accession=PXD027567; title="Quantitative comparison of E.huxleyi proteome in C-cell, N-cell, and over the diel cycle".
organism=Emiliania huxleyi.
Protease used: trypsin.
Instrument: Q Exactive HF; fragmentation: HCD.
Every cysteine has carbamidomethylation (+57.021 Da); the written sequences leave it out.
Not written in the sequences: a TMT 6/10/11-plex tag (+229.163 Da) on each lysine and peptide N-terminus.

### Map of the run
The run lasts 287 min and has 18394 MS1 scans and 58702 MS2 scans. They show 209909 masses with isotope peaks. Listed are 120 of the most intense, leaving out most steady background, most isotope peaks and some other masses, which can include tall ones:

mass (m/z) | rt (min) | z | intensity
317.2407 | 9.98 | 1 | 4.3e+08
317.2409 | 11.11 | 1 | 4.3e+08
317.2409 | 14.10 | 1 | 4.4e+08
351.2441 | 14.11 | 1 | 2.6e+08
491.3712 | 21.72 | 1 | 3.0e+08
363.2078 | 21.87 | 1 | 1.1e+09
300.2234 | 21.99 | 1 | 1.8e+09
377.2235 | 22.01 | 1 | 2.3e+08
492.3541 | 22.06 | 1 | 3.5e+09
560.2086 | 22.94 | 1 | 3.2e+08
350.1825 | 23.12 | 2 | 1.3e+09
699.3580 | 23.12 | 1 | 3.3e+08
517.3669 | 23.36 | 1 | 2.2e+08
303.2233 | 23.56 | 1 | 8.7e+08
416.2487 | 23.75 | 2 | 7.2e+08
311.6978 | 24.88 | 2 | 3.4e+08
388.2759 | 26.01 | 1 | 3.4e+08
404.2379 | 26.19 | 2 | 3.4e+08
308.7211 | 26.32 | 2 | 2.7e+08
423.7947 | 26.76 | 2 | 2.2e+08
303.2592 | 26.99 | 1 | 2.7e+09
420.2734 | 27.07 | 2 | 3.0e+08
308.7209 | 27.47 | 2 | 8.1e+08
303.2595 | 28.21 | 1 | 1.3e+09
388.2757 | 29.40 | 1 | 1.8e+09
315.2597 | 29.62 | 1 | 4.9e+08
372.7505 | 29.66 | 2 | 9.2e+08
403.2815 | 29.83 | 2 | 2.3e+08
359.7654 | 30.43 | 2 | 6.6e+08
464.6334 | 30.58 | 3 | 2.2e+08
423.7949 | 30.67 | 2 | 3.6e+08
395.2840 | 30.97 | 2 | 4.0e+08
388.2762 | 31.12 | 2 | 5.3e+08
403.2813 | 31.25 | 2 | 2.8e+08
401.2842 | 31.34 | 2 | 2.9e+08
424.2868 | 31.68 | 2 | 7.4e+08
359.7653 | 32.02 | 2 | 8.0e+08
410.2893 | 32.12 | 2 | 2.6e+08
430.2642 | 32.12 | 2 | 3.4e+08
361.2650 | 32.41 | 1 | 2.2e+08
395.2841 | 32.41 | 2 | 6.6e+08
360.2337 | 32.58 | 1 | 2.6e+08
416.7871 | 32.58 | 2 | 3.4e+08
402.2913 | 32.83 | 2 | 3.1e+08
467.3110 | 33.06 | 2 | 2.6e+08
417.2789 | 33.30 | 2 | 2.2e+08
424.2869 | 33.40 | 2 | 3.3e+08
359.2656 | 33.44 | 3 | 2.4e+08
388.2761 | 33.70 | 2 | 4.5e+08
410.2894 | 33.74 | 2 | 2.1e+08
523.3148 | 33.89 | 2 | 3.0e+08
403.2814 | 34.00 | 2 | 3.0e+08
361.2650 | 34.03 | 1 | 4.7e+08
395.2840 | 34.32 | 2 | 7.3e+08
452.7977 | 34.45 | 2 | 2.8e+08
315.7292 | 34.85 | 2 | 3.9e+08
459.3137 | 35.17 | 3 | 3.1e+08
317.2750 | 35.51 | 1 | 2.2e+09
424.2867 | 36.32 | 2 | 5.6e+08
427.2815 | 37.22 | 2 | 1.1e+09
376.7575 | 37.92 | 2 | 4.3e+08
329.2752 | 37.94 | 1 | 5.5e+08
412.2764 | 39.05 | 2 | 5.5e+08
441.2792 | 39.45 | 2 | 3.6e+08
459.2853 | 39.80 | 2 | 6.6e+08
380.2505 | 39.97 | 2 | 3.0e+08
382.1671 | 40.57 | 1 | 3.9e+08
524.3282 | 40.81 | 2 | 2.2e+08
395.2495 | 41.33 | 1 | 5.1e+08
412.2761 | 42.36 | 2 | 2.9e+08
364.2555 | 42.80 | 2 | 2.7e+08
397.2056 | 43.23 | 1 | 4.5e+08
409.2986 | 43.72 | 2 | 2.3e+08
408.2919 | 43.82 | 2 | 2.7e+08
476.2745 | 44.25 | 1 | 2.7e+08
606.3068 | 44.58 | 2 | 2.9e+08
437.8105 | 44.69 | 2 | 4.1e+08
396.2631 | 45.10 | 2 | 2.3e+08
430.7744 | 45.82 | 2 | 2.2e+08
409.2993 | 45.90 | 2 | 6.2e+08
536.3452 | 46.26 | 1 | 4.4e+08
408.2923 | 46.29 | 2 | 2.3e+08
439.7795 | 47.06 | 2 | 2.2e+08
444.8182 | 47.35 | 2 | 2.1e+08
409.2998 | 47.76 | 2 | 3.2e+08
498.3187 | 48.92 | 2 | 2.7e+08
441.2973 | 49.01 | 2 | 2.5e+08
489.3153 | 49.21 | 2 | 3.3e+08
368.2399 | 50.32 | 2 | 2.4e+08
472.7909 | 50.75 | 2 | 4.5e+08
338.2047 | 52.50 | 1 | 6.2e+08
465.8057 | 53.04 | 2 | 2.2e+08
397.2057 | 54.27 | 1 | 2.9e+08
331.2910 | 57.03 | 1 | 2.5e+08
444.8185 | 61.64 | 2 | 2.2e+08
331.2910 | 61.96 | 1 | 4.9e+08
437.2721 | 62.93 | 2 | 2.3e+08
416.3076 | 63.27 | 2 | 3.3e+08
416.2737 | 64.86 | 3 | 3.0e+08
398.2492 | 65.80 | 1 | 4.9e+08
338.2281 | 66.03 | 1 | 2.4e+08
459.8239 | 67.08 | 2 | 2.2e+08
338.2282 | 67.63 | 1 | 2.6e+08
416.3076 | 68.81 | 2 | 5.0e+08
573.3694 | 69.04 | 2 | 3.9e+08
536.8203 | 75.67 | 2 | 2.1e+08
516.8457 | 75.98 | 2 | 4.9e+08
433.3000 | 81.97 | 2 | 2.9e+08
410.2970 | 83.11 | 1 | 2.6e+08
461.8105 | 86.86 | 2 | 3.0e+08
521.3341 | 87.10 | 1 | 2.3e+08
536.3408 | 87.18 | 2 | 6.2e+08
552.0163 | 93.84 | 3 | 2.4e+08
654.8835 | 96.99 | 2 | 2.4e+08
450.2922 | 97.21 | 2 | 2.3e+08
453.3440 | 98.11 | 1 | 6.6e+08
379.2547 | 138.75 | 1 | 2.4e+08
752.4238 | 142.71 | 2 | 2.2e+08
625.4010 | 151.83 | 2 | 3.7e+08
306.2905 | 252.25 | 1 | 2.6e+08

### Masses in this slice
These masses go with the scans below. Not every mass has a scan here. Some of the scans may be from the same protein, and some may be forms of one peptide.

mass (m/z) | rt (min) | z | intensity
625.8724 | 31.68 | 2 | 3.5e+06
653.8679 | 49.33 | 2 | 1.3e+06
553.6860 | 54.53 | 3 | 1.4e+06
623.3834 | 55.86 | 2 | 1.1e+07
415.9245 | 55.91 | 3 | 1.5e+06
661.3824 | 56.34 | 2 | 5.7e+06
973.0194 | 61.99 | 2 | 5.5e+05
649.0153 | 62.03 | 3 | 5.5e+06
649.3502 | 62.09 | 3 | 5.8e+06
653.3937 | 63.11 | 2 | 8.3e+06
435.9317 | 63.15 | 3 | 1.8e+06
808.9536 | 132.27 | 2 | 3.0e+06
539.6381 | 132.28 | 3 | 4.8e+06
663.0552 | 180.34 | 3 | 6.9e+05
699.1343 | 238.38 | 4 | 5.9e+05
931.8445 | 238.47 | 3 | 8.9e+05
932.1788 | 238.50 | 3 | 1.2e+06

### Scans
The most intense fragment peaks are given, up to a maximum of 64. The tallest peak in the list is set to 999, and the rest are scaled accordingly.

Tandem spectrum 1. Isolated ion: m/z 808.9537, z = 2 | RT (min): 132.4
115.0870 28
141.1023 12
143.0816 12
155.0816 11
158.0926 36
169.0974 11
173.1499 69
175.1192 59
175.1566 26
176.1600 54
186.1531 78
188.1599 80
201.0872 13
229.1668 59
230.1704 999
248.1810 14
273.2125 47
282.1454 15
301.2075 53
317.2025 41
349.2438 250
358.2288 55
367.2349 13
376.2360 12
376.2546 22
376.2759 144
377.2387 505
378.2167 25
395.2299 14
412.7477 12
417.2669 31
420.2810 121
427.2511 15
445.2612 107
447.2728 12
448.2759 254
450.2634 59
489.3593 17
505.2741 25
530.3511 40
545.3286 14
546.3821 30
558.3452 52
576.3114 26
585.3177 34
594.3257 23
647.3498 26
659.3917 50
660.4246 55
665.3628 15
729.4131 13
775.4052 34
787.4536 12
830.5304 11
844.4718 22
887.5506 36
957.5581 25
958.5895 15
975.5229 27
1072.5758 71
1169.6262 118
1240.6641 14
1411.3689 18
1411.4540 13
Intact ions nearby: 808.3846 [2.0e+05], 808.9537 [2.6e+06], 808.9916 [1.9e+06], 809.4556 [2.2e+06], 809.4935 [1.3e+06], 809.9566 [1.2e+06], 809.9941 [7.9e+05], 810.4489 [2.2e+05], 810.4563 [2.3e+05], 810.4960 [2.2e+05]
Possible sequences:
#1 FAPPSLGAAAATSAR (confidence 99%)
Source protein: START domain-containing protein (EMIHUDRAFT_457256, R1CW90)
Interpreted peaks:
y1-NH3+: 158.0926
y1+: 175.1192
cleaved tag: 230.1704
PPS internal: 282.1454
a1+: 349.2438
b1+: 377.2387
PPSL internal: 395.2299
a2+: 420.2810
b2+: 448.2759
y5+: 505.2741
b3+: 545.3286
y6+: 576.3114
y13++: 585.3177
y7+: 647.3498
b5+: 729.4131
y9+: 775.4052
y11+: 975.5229
y12+: 1072.5758
y13+: 1169.6262
y14+: 1240.6641
Likely also present: AGSLTAGGLGGGLK (2+), giving b2+ 358.2288, y1+ 376.2759, b3+ 445.2612, y2+ 489.3593, y3+ 546.3821, b4+ 558.3452, b5+ 659.3917, y5+ 660.4246, b7+ 787.4536, y7+ 830.5304, b8+ 844.4718, y8+ 887.5506, b9+ 957.5581, y9+ 958.5895

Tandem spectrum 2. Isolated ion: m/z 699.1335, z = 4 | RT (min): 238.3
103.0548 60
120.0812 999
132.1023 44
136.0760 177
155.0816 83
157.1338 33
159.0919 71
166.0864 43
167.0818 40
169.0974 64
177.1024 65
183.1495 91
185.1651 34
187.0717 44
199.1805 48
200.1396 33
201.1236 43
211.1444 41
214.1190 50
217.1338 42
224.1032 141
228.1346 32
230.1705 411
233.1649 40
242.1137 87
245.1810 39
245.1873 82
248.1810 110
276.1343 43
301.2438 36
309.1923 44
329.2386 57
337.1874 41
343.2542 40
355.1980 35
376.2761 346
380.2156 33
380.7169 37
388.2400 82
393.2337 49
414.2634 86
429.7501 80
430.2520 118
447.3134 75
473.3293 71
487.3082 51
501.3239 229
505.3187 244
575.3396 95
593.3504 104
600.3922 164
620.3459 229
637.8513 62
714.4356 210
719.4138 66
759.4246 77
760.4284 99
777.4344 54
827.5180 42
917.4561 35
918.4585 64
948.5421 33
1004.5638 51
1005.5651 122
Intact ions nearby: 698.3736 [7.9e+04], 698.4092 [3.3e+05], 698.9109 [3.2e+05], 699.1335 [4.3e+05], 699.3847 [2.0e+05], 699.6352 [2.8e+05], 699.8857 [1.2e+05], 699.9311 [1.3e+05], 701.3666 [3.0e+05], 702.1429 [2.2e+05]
Possible sequences:
#1 SALVNLADNFEGFPGSLLVDEK (confidence 90%)
Source protein: START domain-containing protein (EMIHUDRAFT_457256, R1CW90)
Interpreted peaks:
imm. F: 120.0812
PG internal: 155.0816
AD internal: 187.0717
NL-CO internal: 200.1396
SL internal: 201.1236
VN internal: 214.1190
PGS-H2O internal: 224.1032
NL internal: 228.1346
cleaved tag: 230.1705
PGS internal: 242.1137
PGSL internal: 355.1980
y1+: 376.2761
b2+: 388.2400
a3+: 473.3293
y2-H2O+: 487.3082
b3+: 501.3239
y2+: 505.3187
b4+: 600.3922
y3+: 620.3459
b5+: 714.4356
y4+: 719.4138
b6+: 827.5180

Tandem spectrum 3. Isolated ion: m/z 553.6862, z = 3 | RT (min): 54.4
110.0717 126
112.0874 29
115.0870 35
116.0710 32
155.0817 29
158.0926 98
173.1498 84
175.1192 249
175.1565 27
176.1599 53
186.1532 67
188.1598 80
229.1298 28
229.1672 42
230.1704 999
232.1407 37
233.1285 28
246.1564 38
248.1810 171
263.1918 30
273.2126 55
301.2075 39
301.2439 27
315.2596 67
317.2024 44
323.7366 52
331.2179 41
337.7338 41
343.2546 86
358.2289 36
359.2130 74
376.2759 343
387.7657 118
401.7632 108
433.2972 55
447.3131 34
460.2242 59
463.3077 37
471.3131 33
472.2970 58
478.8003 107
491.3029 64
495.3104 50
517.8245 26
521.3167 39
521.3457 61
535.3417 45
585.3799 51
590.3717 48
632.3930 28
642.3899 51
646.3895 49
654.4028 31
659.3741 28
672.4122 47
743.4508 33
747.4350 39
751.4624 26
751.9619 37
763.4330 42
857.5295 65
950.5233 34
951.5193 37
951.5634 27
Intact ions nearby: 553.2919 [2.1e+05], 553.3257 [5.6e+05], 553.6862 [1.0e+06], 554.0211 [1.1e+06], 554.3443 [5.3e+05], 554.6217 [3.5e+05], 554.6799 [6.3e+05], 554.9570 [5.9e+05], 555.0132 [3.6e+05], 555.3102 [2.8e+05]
Possible sequences:
#1 SKQPGLVDK (confidence 99%)
Source protein: Uncharacterized protein (EMIHUDRAFT_439098, R1D7C8)
Interpreted peaks:
cleaved tag: 230.1704
y2++: 246.1564
b1+: 317.2024
b2++: 337.7338
y1+: 376.2759
b3++: 401.7632
b5++: 478.8003
y2+: 491.3029
b6++: 535.3417
y3+: 590.3717
b8++: 642.3899
y5-NH3+: 743.4508
y6+: 857.5295

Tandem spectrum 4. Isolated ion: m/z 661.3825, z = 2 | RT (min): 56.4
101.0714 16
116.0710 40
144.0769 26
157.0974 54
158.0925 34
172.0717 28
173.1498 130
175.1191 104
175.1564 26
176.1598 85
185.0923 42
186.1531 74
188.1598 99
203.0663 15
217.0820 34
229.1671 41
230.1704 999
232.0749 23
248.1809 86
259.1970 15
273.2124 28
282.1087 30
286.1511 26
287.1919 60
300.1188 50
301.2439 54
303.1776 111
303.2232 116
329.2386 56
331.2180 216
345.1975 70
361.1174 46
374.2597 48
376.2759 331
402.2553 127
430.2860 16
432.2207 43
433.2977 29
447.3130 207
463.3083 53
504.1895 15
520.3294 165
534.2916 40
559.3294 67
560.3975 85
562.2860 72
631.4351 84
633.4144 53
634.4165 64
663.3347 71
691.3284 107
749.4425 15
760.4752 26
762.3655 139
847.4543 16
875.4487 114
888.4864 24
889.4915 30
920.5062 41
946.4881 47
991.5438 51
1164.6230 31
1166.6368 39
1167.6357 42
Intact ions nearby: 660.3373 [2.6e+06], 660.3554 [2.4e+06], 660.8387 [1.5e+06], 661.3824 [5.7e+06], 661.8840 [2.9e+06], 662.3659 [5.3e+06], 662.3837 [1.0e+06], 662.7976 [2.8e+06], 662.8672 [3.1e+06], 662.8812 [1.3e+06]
Possible sequences:
#1 TACEALAK (confidence 99%)
Source protein: START domain-containing protein (EMIHUDRAFT_457256, R1CW90)
Interpreted peaks:
cleaved tag: 230.1704
a1+: 303.2232
b1+: 331.2180
ACE internal: 361.1174
a2+: 374.2597
y1+: 376.2759
b2+: 402.2553
y2-NH3+: 430.2860
y2+: 447.3130
a3+: 534.2916
y3+: 560.3975
b3+: 562.2860
y4+: 631.4351
a4+: 663.3347
b4+: 691.3284
y5+: 760.4752
b5+: 762.3655
a6+: 847.4543
b6+: 875.4487
y6+: 920.5062
b7+: 946.4881
y7+: 991.5438

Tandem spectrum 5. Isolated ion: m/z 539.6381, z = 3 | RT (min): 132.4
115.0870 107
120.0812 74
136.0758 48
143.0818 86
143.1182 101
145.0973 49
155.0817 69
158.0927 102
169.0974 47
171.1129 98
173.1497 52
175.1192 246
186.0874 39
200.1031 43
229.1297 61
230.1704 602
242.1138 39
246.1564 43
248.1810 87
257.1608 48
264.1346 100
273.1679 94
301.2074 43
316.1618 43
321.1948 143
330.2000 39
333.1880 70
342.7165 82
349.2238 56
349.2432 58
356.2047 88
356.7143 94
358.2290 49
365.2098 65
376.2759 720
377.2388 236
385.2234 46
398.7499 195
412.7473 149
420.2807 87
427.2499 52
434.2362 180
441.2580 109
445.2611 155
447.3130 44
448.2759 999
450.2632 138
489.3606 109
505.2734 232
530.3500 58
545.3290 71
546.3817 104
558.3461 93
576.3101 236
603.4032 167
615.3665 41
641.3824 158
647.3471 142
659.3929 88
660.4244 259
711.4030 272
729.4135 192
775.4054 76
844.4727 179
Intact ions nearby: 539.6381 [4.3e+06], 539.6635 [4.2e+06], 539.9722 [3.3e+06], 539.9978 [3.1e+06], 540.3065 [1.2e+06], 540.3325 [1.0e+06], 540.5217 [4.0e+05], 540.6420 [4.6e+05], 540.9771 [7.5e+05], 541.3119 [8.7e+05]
Same neutral mass as scan 1, at another charge and at about the same time. Shared peaks include that scan's b2+, b3+, b5+, y1+, y5+, y6+, y7+ and y9+.
Possible sequences:
#1 FAPPSLGAAAATSAR (confidence 99%)
Source protein: START domain-containing protein (EMIHUDRAFT_457256, R1CW90)
Interpreted peaks:
imm. F: 120.0812
y1-NH3+: 158.0927
y1+: 175.1192
GAA internal: 200.1031
y2-NH3+: 229.1297
cleaved tag: 230.1704
y2+: 246.1564
y3-NH3+: 316.1618
y3+: 333.1880
a1+: 349.2432
b1+: 377.2388
a2+: 420.2807
y4+: 434.2362
b2+: 448.2759
y5+: 505.2734
b3+: 545.3290
y6+: 576.3101
y7+: 647.3471
b5-H2O+: 711.4030
b5+: 729.4135
y9+: 775.4054
Likely also present: AGSLTAGGLGGGLK (3+), giving b2+ 358.2290, y1+ 376.2759, b3+ 445.2611, y2+ 489.3606, y3+ 546.3817, b4+ 558.3461, y4+ 603.4032, b5+ 659.3929, y5+ 660.4244, b8+ 844.4727

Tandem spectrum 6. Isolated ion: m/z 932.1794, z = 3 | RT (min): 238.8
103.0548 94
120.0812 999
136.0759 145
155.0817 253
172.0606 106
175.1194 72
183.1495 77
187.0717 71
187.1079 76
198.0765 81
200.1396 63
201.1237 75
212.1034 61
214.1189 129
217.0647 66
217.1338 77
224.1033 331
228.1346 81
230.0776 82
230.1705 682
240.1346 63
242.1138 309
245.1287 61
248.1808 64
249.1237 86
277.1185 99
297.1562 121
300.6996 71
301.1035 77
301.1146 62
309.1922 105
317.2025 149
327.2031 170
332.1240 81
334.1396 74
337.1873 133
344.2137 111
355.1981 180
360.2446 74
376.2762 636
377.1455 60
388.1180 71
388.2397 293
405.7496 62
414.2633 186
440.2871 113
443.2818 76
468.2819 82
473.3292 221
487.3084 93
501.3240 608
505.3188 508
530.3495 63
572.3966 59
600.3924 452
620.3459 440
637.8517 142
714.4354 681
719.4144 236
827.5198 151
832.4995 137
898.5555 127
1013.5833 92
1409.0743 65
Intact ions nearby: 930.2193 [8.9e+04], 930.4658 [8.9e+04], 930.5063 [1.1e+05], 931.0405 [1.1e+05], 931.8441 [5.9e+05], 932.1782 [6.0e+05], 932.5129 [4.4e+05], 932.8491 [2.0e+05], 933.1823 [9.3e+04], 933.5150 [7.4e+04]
Possible sequences:
#1 SALVNLADNFEGFPGSLLVDEK picked at isotope +1 (confidence 99%)
Source protein: START domain-containing protein (EMIHUDRAFT_457256, R1CW90)
Interpreted peaks:
imm. F: 120.0812
PG internal: 155.0817
AD internal: 187.0717
NL-CO internal: 200.1396
SL internal: 201.1237
VN internal: 214.1189
FP-CO internal: 217.1338
PGS-H2O internal: 224.1033
NL internal: 228.1346
DN internal: 230.0776
cleaved tag: 230.1705
PGS internal: 242.1138
FP internal: 245.1287
FE-CO internal: 249.1237
FE internal: 277.1185
ADN internal: 301.1146
b1+: 317.2025
LVN internal: 327.2031
FEG internal: 334.1396
PGSL internal: 355.1981
a2+: 360.2446
y1+: 376.2762
DNF internal: 377.1455
b2+: 388.2397
LVNL internal: 440.2871
PGSLL internal: 468.2819
a3+: 473.3292
y2-H2O+: 487.3084
b3+: 501.3240
y2+: 505.3188
a4+: 572.3966
b4+: 600.3924
y3+: 620.3459
b5+: 714.4354
y4+: 719.4144
b6+: 827.5198
y5+: 832.4995
b7+: 898.5555
b8+: 1013.5833

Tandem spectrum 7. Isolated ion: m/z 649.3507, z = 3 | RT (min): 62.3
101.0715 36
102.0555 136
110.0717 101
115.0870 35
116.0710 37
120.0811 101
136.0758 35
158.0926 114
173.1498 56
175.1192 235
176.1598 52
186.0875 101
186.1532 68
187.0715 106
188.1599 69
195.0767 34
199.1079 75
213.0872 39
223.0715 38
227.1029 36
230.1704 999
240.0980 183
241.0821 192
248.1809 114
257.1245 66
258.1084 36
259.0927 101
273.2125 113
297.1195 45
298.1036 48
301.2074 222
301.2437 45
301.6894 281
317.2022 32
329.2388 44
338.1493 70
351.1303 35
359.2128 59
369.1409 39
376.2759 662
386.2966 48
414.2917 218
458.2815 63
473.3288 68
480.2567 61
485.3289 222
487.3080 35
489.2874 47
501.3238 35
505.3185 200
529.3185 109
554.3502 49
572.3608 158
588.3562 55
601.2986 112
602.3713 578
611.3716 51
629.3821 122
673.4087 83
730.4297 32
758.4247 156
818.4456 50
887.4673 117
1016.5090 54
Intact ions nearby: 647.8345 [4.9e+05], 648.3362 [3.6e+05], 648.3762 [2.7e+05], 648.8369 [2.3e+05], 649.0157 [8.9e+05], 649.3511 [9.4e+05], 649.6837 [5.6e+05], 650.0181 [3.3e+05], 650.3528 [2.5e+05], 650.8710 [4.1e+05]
Possible sequences:
#1 AIASGEEEQGAAPEK picked at isotope +1 (confidence 99%)
Source protein: START domain-containing protein (EMIHUDRAFT_457256, R1CW90)
Interpreted peaks:
imm. Q: 101.0715
imm. E: 102.0555
QG-CO internal: 158.0926
QG internal: 186.0875
GE internal: 187.0715
PE-CO internal: 199.1079
PE internal: 227.1029
cleaved tag: 230.1704
EQ-H2O internal: 240.0980
EE-H2O internal: 241.0821
QGA internal: 257.1245
EQ internal: 258.1084
EE internal: 259.0927
a1+: 273.2125
b1+: 301.2074
y3++: 301.6894
y1+: 376.2759
a2+: 386.2966
b2+: 414.2917
b3+: 485.3289
y2-H2O+: 487.3080
y2+: 505.3185
b4-H2O+: 554.3502
b4+: 572.3608
y3+: 602.3713
b5-H2O+: 611.3716
b5+: 629.3821
y4+: 673.4087
a6+: 730.4297
b6+: 758.4247
b7+: 887.4673
b8+: 1016.5090

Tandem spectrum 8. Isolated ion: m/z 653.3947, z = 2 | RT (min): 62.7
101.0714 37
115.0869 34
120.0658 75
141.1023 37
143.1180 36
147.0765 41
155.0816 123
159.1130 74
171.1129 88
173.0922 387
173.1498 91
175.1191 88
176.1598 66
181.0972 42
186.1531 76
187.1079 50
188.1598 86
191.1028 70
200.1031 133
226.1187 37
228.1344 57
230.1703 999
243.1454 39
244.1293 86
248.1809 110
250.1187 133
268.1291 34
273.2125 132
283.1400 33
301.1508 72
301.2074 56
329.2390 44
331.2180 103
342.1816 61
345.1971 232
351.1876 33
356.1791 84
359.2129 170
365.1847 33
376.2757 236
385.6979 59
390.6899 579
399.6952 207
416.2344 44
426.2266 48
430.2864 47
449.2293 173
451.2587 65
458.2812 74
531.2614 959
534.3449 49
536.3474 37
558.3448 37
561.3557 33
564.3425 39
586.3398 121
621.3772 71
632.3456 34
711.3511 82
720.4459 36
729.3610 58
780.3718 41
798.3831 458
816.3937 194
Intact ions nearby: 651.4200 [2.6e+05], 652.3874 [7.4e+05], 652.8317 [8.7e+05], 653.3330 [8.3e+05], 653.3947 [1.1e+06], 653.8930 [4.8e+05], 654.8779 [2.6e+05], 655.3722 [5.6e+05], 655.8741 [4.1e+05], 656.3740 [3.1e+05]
Possible sequences:
#1 DTSVIANK (confidence 60%)
Source protein: START domain-containing protein (EMIHUDRAFT_457256, R1CW90), if the peptide is right
Interpreted peaks:
cleaved tag: 230.1703
b1+: 345.1971
y1+: 376.2757
y3+: 561.3557
b4+: 632.3456

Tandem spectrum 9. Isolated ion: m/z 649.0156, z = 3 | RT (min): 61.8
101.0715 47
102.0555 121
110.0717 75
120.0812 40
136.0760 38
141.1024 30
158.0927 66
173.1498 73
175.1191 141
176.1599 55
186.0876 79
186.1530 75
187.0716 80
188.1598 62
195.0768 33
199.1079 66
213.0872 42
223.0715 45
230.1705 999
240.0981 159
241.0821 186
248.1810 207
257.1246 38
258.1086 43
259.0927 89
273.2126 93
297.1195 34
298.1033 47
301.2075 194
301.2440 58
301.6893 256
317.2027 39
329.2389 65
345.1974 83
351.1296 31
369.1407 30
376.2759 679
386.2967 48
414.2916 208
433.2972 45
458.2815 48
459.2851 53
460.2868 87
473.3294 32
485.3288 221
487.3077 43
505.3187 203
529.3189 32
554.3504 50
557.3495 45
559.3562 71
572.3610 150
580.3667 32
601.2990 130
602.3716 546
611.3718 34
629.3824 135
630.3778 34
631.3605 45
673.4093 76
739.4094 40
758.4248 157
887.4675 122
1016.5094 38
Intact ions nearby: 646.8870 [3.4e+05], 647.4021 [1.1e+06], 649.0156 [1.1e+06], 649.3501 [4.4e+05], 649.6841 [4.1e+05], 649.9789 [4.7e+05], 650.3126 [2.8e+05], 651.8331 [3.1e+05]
Possible sequences:
#1 AIASGEEEQGAAPEK (confidence 99%)
Source protein: START domain-containing protein (EMIHUDRAFT_457256, R1CW90)
Interpreted peaks:
imm. Q: 101.0715
imm. E: 102.0555
QG-CO internal: 158.0927
QG internal: 186.0876
GE internal: 187.0716
cleaved tag: 230.1705
EQ-H2O internal: 240.0981
EE-H2O internal: 241.0821
QGA internal: 257.1246
EQ internal: 258.1086
EE internal: 259.0927
a1+: 273.2126
b1+: 301.2075
y3++: 301.6893
y1+: 376.2759
a2+: 386.2967
b2+: 414.2916
b3+: 485.3288
y2-H2O+: 487.3077
y2+: 505.3187
b4-H2O+: 554.3504
b4+: 572.3610
y3+: 602.3716
b5-H2O+: 611.3718
b5+: 629.3824
y4+: 673.4093
b6+: 758.4248
b7+: 887.4675
b8+: 1016.5094

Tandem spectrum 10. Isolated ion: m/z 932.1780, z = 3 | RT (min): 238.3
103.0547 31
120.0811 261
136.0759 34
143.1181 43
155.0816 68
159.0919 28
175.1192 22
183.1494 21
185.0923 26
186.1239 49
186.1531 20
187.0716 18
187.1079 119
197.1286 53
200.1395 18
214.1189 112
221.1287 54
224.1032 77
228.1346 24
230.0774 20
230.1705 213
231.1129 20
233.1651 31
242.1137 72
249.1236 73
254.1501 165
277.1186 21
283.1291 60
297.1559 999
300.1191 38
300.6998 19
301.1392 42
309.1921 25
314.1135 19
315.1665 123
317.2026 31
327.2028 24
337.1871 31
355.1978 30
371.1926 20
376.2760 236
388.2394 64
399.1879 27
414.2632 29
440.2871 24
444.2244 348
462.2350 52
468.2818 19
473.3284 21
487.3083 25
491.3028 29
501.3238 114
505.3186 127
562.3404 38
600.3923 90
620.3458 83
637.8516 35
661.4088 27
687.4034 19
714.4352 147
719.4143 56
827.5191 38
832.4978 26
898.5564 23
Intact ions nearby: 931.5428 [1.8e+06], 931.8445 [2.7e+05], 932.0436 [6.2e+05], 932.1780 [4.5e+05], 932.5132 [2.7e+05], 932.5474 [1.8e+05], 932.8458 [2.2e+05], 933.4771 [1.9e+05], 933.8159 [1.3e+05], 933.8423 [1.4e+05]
Possible sequences:
#1 SALVNLADNFEGFPGSLLVDEK picked at isotope +1 (confidence 99%)
Source protein: START domain-containing protein (EMIHUDRAFT_457256, R1CW90)
Interpreted peaks:
imm. F: 120.0811
PGS-H2O internal: 224.1032
cleaved tag: 230.1705
PGS internal: 242.1137
b1+: 317.2026
LVN internal: 327.2028
PGSL internal: 355.1978
y1+: 376.2760
b2+: 388.2394
LVNL internal: 440.2871
PGSLL internal: 468.2818
a3+: 473.3284
y2-H2O+: 487.3083
b3+: 501.3238
y2+: 505.3186
b4+: 600.3923
y3+: 620.3458
b5+: 714.4352
y4+: 719.4143
b6+: 827.5191
y5+: 832.4978
b7+: 898.5564

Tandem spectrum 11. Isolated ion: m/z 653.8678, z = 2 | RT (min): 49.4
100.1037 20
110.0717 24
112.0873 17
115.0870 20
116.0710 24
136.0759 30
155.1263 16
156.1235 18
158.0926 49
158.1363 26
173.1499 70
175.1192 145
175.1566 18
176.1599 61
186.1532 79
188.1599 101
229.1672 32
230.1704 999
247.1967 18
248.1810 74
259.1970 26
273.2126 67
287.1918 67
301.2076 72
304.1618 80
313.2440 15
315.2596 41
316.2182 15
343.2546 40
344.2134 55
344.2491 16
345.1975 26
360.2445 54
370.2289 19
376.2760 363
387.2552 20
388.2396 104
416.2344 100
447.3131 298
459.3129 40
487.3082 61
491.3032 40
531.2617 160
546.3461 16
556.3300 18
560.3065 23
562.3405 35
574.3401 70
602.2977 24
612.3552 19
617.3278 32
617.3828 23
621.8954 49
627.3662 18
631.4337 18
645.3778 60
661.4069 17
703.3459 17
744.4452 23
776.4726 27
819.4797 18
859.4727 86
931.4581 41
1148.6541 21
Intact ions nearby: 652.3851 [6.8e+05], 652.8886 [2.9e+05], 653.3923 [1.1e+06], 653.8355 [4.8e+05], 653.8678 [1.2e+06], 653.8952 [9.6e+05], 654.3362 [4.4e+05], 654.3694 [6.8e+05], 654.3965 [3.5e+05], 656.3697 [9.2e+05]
Possible sequences:
#1 ADDATIDK (confidence 99%)
Source protein: Uncharacterized protein (EMIHUDRAFT_439098, R1D7C8)
Interpreted peaks:
cleaved tag: 230.1704
a1+: 273.2126
b1+: 301.2076
y4-H2O++: 344.2134
y1+: 376.2760
a2+: 388.2396
b2+: 416.2344
y2+: 491.3032
b3+: 531.2617
b4+: 602.2977
b5+: 703.3459
y5+: 776.4726
b7+: 931.4581
Likely also present: GTVSAVDAK (2+), giving y2+ 447.3131, b3+ 487.3082, y3+ 562.3405, b4+ 574.3401, b5+ 645.3778, y4+ 661.4069, b6+ 744.4452, y6+ 819.4797, b7+ 859.4727

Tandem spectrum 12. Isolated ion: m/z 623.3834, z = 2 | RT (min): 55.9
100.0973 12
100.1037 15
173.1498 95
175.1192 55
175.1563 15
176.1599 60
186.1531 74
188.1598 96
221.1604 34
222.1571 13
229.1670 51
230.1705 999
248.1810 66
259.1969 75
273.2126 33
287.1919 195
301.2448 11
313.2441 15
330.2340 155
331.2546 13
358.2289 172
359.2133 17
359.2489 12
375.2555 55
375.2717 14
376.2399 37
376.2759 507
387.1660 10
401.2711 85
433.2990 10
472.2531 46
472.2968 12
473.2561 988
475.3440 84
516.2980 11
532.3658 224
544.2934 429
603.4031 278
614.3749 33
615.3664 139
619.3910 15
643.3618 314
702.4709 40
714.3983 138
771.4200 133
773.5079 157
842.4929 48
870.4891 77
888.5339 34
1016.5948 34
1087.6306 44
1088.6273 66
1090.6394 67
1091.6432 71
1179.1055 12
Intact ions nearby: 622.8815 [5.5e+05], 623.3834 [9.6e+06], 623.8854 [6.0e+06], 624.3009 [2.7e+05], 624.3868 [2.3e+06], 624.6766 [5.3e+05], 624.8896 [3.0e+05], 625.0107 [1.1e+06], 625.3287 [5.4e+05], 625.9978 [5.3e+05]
Possible sequences:
#1 GADAVAGVK (confidence 99%)
Source protein: START domain-containing protein (EMIHUDRAFT_457256, R1CW90)
Interpreted peaks:
cleaved tag: 230.1705
a1+: 259.1969
b1+: 287.1919
a2+: 330.2340
b2+: 358.2289
y1-NH3+: 359.2489
y1+: 376.2759
b3+: 473.2561
y2+: 475.3440
a4+: 516.2980
y3+: 532.3658
b4+: 544.2934
y4+: 603.4031
parent-H2O++: 614.3749
a5+: 615.3664
b5+: 643.3618
y5+: 702.4709
b6+: 714.3983
b7+: 771.4200
y6+: 773.5079
a8+: 842.4929
b8+: 870.4891
y7+: 888.5339

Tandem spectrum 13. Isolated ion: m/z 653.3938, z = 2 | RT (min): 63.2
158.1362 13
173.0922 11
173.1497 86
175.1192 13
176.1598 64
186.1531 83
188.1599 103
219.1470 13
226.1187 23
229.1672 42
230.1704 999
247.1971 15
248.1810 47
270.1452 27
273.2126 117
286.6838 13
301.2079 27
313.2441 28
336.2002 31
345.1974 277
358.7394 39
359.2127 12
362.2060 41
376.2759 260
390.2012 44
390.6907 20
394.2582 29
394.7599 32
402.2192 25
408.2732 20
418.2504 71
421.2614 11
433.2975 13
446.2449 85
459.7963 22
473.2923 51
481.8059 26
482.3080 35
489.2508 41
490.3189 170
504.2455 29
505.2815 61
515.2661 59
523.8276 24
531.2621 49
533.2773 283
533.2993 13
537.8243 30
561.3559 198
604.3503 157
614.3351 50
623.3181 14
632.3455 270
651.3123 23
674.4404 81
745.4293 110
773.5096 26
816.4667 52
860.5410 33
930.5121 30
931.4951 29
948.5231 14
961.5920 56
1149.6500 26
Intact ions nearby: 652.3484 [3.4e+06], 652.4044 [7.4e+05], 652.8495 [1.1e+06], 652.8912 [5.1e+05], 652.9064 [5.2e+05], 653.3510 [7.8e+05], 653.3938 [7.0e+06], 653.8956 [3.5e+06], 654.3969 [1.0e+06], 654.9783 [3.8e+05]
Possible sequences:
#1 DTSVIANK (confidence 99%)
Source protein: START domain-containing protein (EMIHUDRAFT_457256, R1CW90)
Interpreted peaks:
cleaved tag: 230.1704
b1+: 345.1974
y1+: 376.2759
a2+: 418.2504
b2+: 446.2449
y2-NH3+: 473.2923
y2+: 490.3189
a3+: 505.2815
b3-H2O+: 515.2661
b3+: 533.2773
y3+: 561.3559
a4+: 604.3503
b4-H2O+: 614.3351
b4+: 632.3455
y4+: 674.4404
b5+: 745.4293
y5+: 773.5096
b6+: 816.4667
y6+: 860.5410
b7+: 930.5121
y7+: 961.5920

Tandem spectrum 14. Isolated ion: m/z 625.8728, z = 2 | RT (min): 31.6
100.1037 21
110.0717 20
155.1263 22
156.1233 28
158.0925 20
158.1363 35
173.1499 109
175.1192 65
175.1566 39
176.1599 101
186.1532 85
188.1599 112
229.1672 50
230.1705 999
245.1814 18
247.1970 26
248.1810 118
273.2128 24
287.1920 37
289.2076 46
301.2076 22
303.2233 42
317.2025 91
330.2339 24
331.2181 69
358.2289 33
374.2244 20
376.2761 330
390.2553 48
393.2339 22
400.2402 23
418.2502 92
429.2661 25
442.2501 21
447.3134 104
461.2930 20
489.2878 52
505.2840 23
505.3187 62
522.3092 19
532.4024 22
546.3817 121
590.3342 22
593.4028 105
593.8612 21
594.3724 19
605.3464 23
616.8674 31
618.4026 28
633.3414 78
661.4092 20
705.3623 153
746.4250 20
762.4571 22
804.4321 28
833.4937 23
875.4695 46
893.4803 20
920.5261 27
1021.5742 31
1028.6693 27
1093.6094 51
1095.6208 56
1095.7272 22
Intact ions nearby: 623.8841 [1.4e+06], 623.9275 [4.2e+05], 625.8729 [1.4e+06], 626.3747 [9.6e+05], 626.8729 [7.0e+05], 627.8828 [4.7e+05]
Possible sequences:
#1 STATDVAK (confidence 99%)
Source protein: START domain-containing protein (EMIHUDRAFT_457256, R1CW90)
Interpreted peaks:
cleaved tag: 230.1705
a1+: 289.2076
b1+: 317.2025
y1+: 376.2761
a2+: 390.2553
b2-H2O+: 400.2402
b2+: 418.2502
y2+: 447.3134
a3+: 461.2930
b3+: 489.2878
y3+: 546.3817
b4+: 590.3342
parent-H2O++: 616.8674
y4+: 661.4092
b5+: 705.3623
y5+: 762.4571
b6+: 804.4321
y6+: 833.4937
b7+: 875.4695

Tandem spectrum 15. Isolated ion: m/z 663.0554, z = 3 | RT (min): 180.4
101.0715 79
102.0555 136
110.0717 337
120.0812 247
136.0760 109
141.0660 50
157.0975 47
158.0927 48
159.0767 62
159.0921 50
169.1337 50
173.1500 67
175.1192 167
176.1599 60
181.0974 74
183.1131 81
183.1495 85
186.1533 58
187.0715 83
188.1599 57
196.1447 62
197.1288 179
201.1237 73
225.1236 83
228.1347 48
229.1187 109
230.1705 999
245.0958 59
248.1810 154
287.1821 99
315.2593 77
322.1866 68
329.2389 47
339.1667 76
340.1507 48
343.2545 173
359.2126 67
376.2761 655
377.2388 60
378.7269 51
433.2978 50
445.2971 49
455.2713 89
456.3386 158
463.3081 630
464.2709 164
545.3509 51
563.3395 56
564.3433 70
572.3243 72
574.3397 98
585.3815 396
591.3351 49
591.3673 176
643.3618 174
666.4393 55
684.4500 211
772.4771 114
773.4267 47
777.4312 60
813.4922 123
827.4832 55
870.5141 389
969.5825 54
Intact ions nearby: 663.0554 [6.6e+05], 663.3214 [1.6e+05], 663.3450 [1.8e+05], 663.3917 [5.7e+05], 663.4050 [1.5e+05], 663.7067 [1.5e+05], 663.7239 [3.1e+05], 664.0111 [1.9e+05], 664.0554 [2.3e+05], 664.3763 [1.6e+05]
Possible sequences:
#1 LLEVEGVQLDAQSK (confidence 99%)
Source protein: Uncharacterized protein (EMIHUDRAFT_439098, R1D7C8)
Interpreted peaks:
imm. Q: 101.0715
imm. E: 102.0555
GV internal: 157.0975
EG-CO internal: 159.0767
EG internal: 187.0715
EV-CO internal: 201.1237
VQ internal: 228.1347
EV internal: 229.1187
cleaved tag: 230.1705
y3-H2O++: 287.1821
a1+: 315.2593
b1+: 343.2545
y1+: 376.2761
y2-H2O+: 445.2971
b2+: 456.3386
y2+: 463.3081
y3-NH3+: 574.3397
b3+: 585.3815
y3+: 591.3673
b4-H2O+: 666.4393
b4+: 684.4500
y5+: 777.4312
b5+: 813.4922
b6+: 870.5141
b7+: 969.5825

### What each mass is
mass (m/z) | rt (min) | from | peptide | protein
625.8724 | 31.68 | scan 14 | STATDVAK | START domain-containing protein (R1CW90)
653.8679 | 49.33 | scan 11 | ADDATIDK | Uncharacterized protein (R1D7C8)
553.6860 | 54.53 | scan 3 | SKQPGLVDK | Uncharacterized protein (R1D7C8)
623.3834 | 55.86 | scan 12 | GADAVAGVK | START domain-containing protein (R1CW90)
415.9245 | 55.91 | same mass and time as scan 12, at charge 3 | GADAVAGVK | START domain-containing protein (R1CW90)
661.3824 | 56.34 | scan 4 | TACEALAK | START domain-containing protein (R1CW90)
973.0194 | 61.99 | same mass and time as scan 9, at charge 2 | AIASGEEEQGAAPEK | START domain-containing protein (R1CW90)
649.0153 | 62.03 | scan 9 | AIASGEEEQGAAPEK | START domain-containing protein (R1CW90)
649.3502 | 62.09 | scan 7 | AIASGEEEQGAAPEK picked at isotope +1 | START domain-containing protein (R1CW90)
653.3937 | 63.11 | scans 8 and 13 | DTSVIANK | START domain-containing protein (R1CW90)
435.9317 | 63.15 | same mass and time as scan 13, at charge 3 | DTSVIANK | START domain-containing protein (R1CW90)
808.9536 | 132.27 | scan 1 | FAPPSLGAAAATSAR | START domain-containing protein (R1CW90)
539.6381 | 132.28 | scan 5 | FAPPSLGAAAATSAR | START domain-containing protein (R1CW90)
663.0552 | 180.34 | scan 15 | LLEVEGVQLDAQSK | Uncharacterized protein (R1D7C8)
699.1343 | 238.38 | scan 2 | SALVNLADNFEGFPGSLLVDEK | START domain-containing protein (R1CW90)
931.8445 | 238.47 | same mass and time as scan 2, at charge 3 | SALVNLADNFEGFPGSLLVDEK | START domain-containing protein (R1CW90)
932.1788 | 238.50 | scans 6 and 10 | SALVNLADNFEGFPGSLLVDEK picked at isotope +1 | START domain-containing protein (R1CW90)

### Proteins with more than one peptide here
- Scans 1, 2, 4, 5, 6, 7, 9, 10, 12, 13 and 14: 7 peptides of START domain-containing protein (EMIHUDRAFT_457256, R1CW90). These scans cover residues 7-21, 48-78, 144-166, 249-256 and 263-270 of its 277 residues. Scan 8 may belong here too.
- Scans 3, 11 and 15: 3 peptides of Uncharacterized protein (EMIHUDRAFT_439098, R1D7C8). These scans cover residues 83-105 and 118-125 of its 210 residues.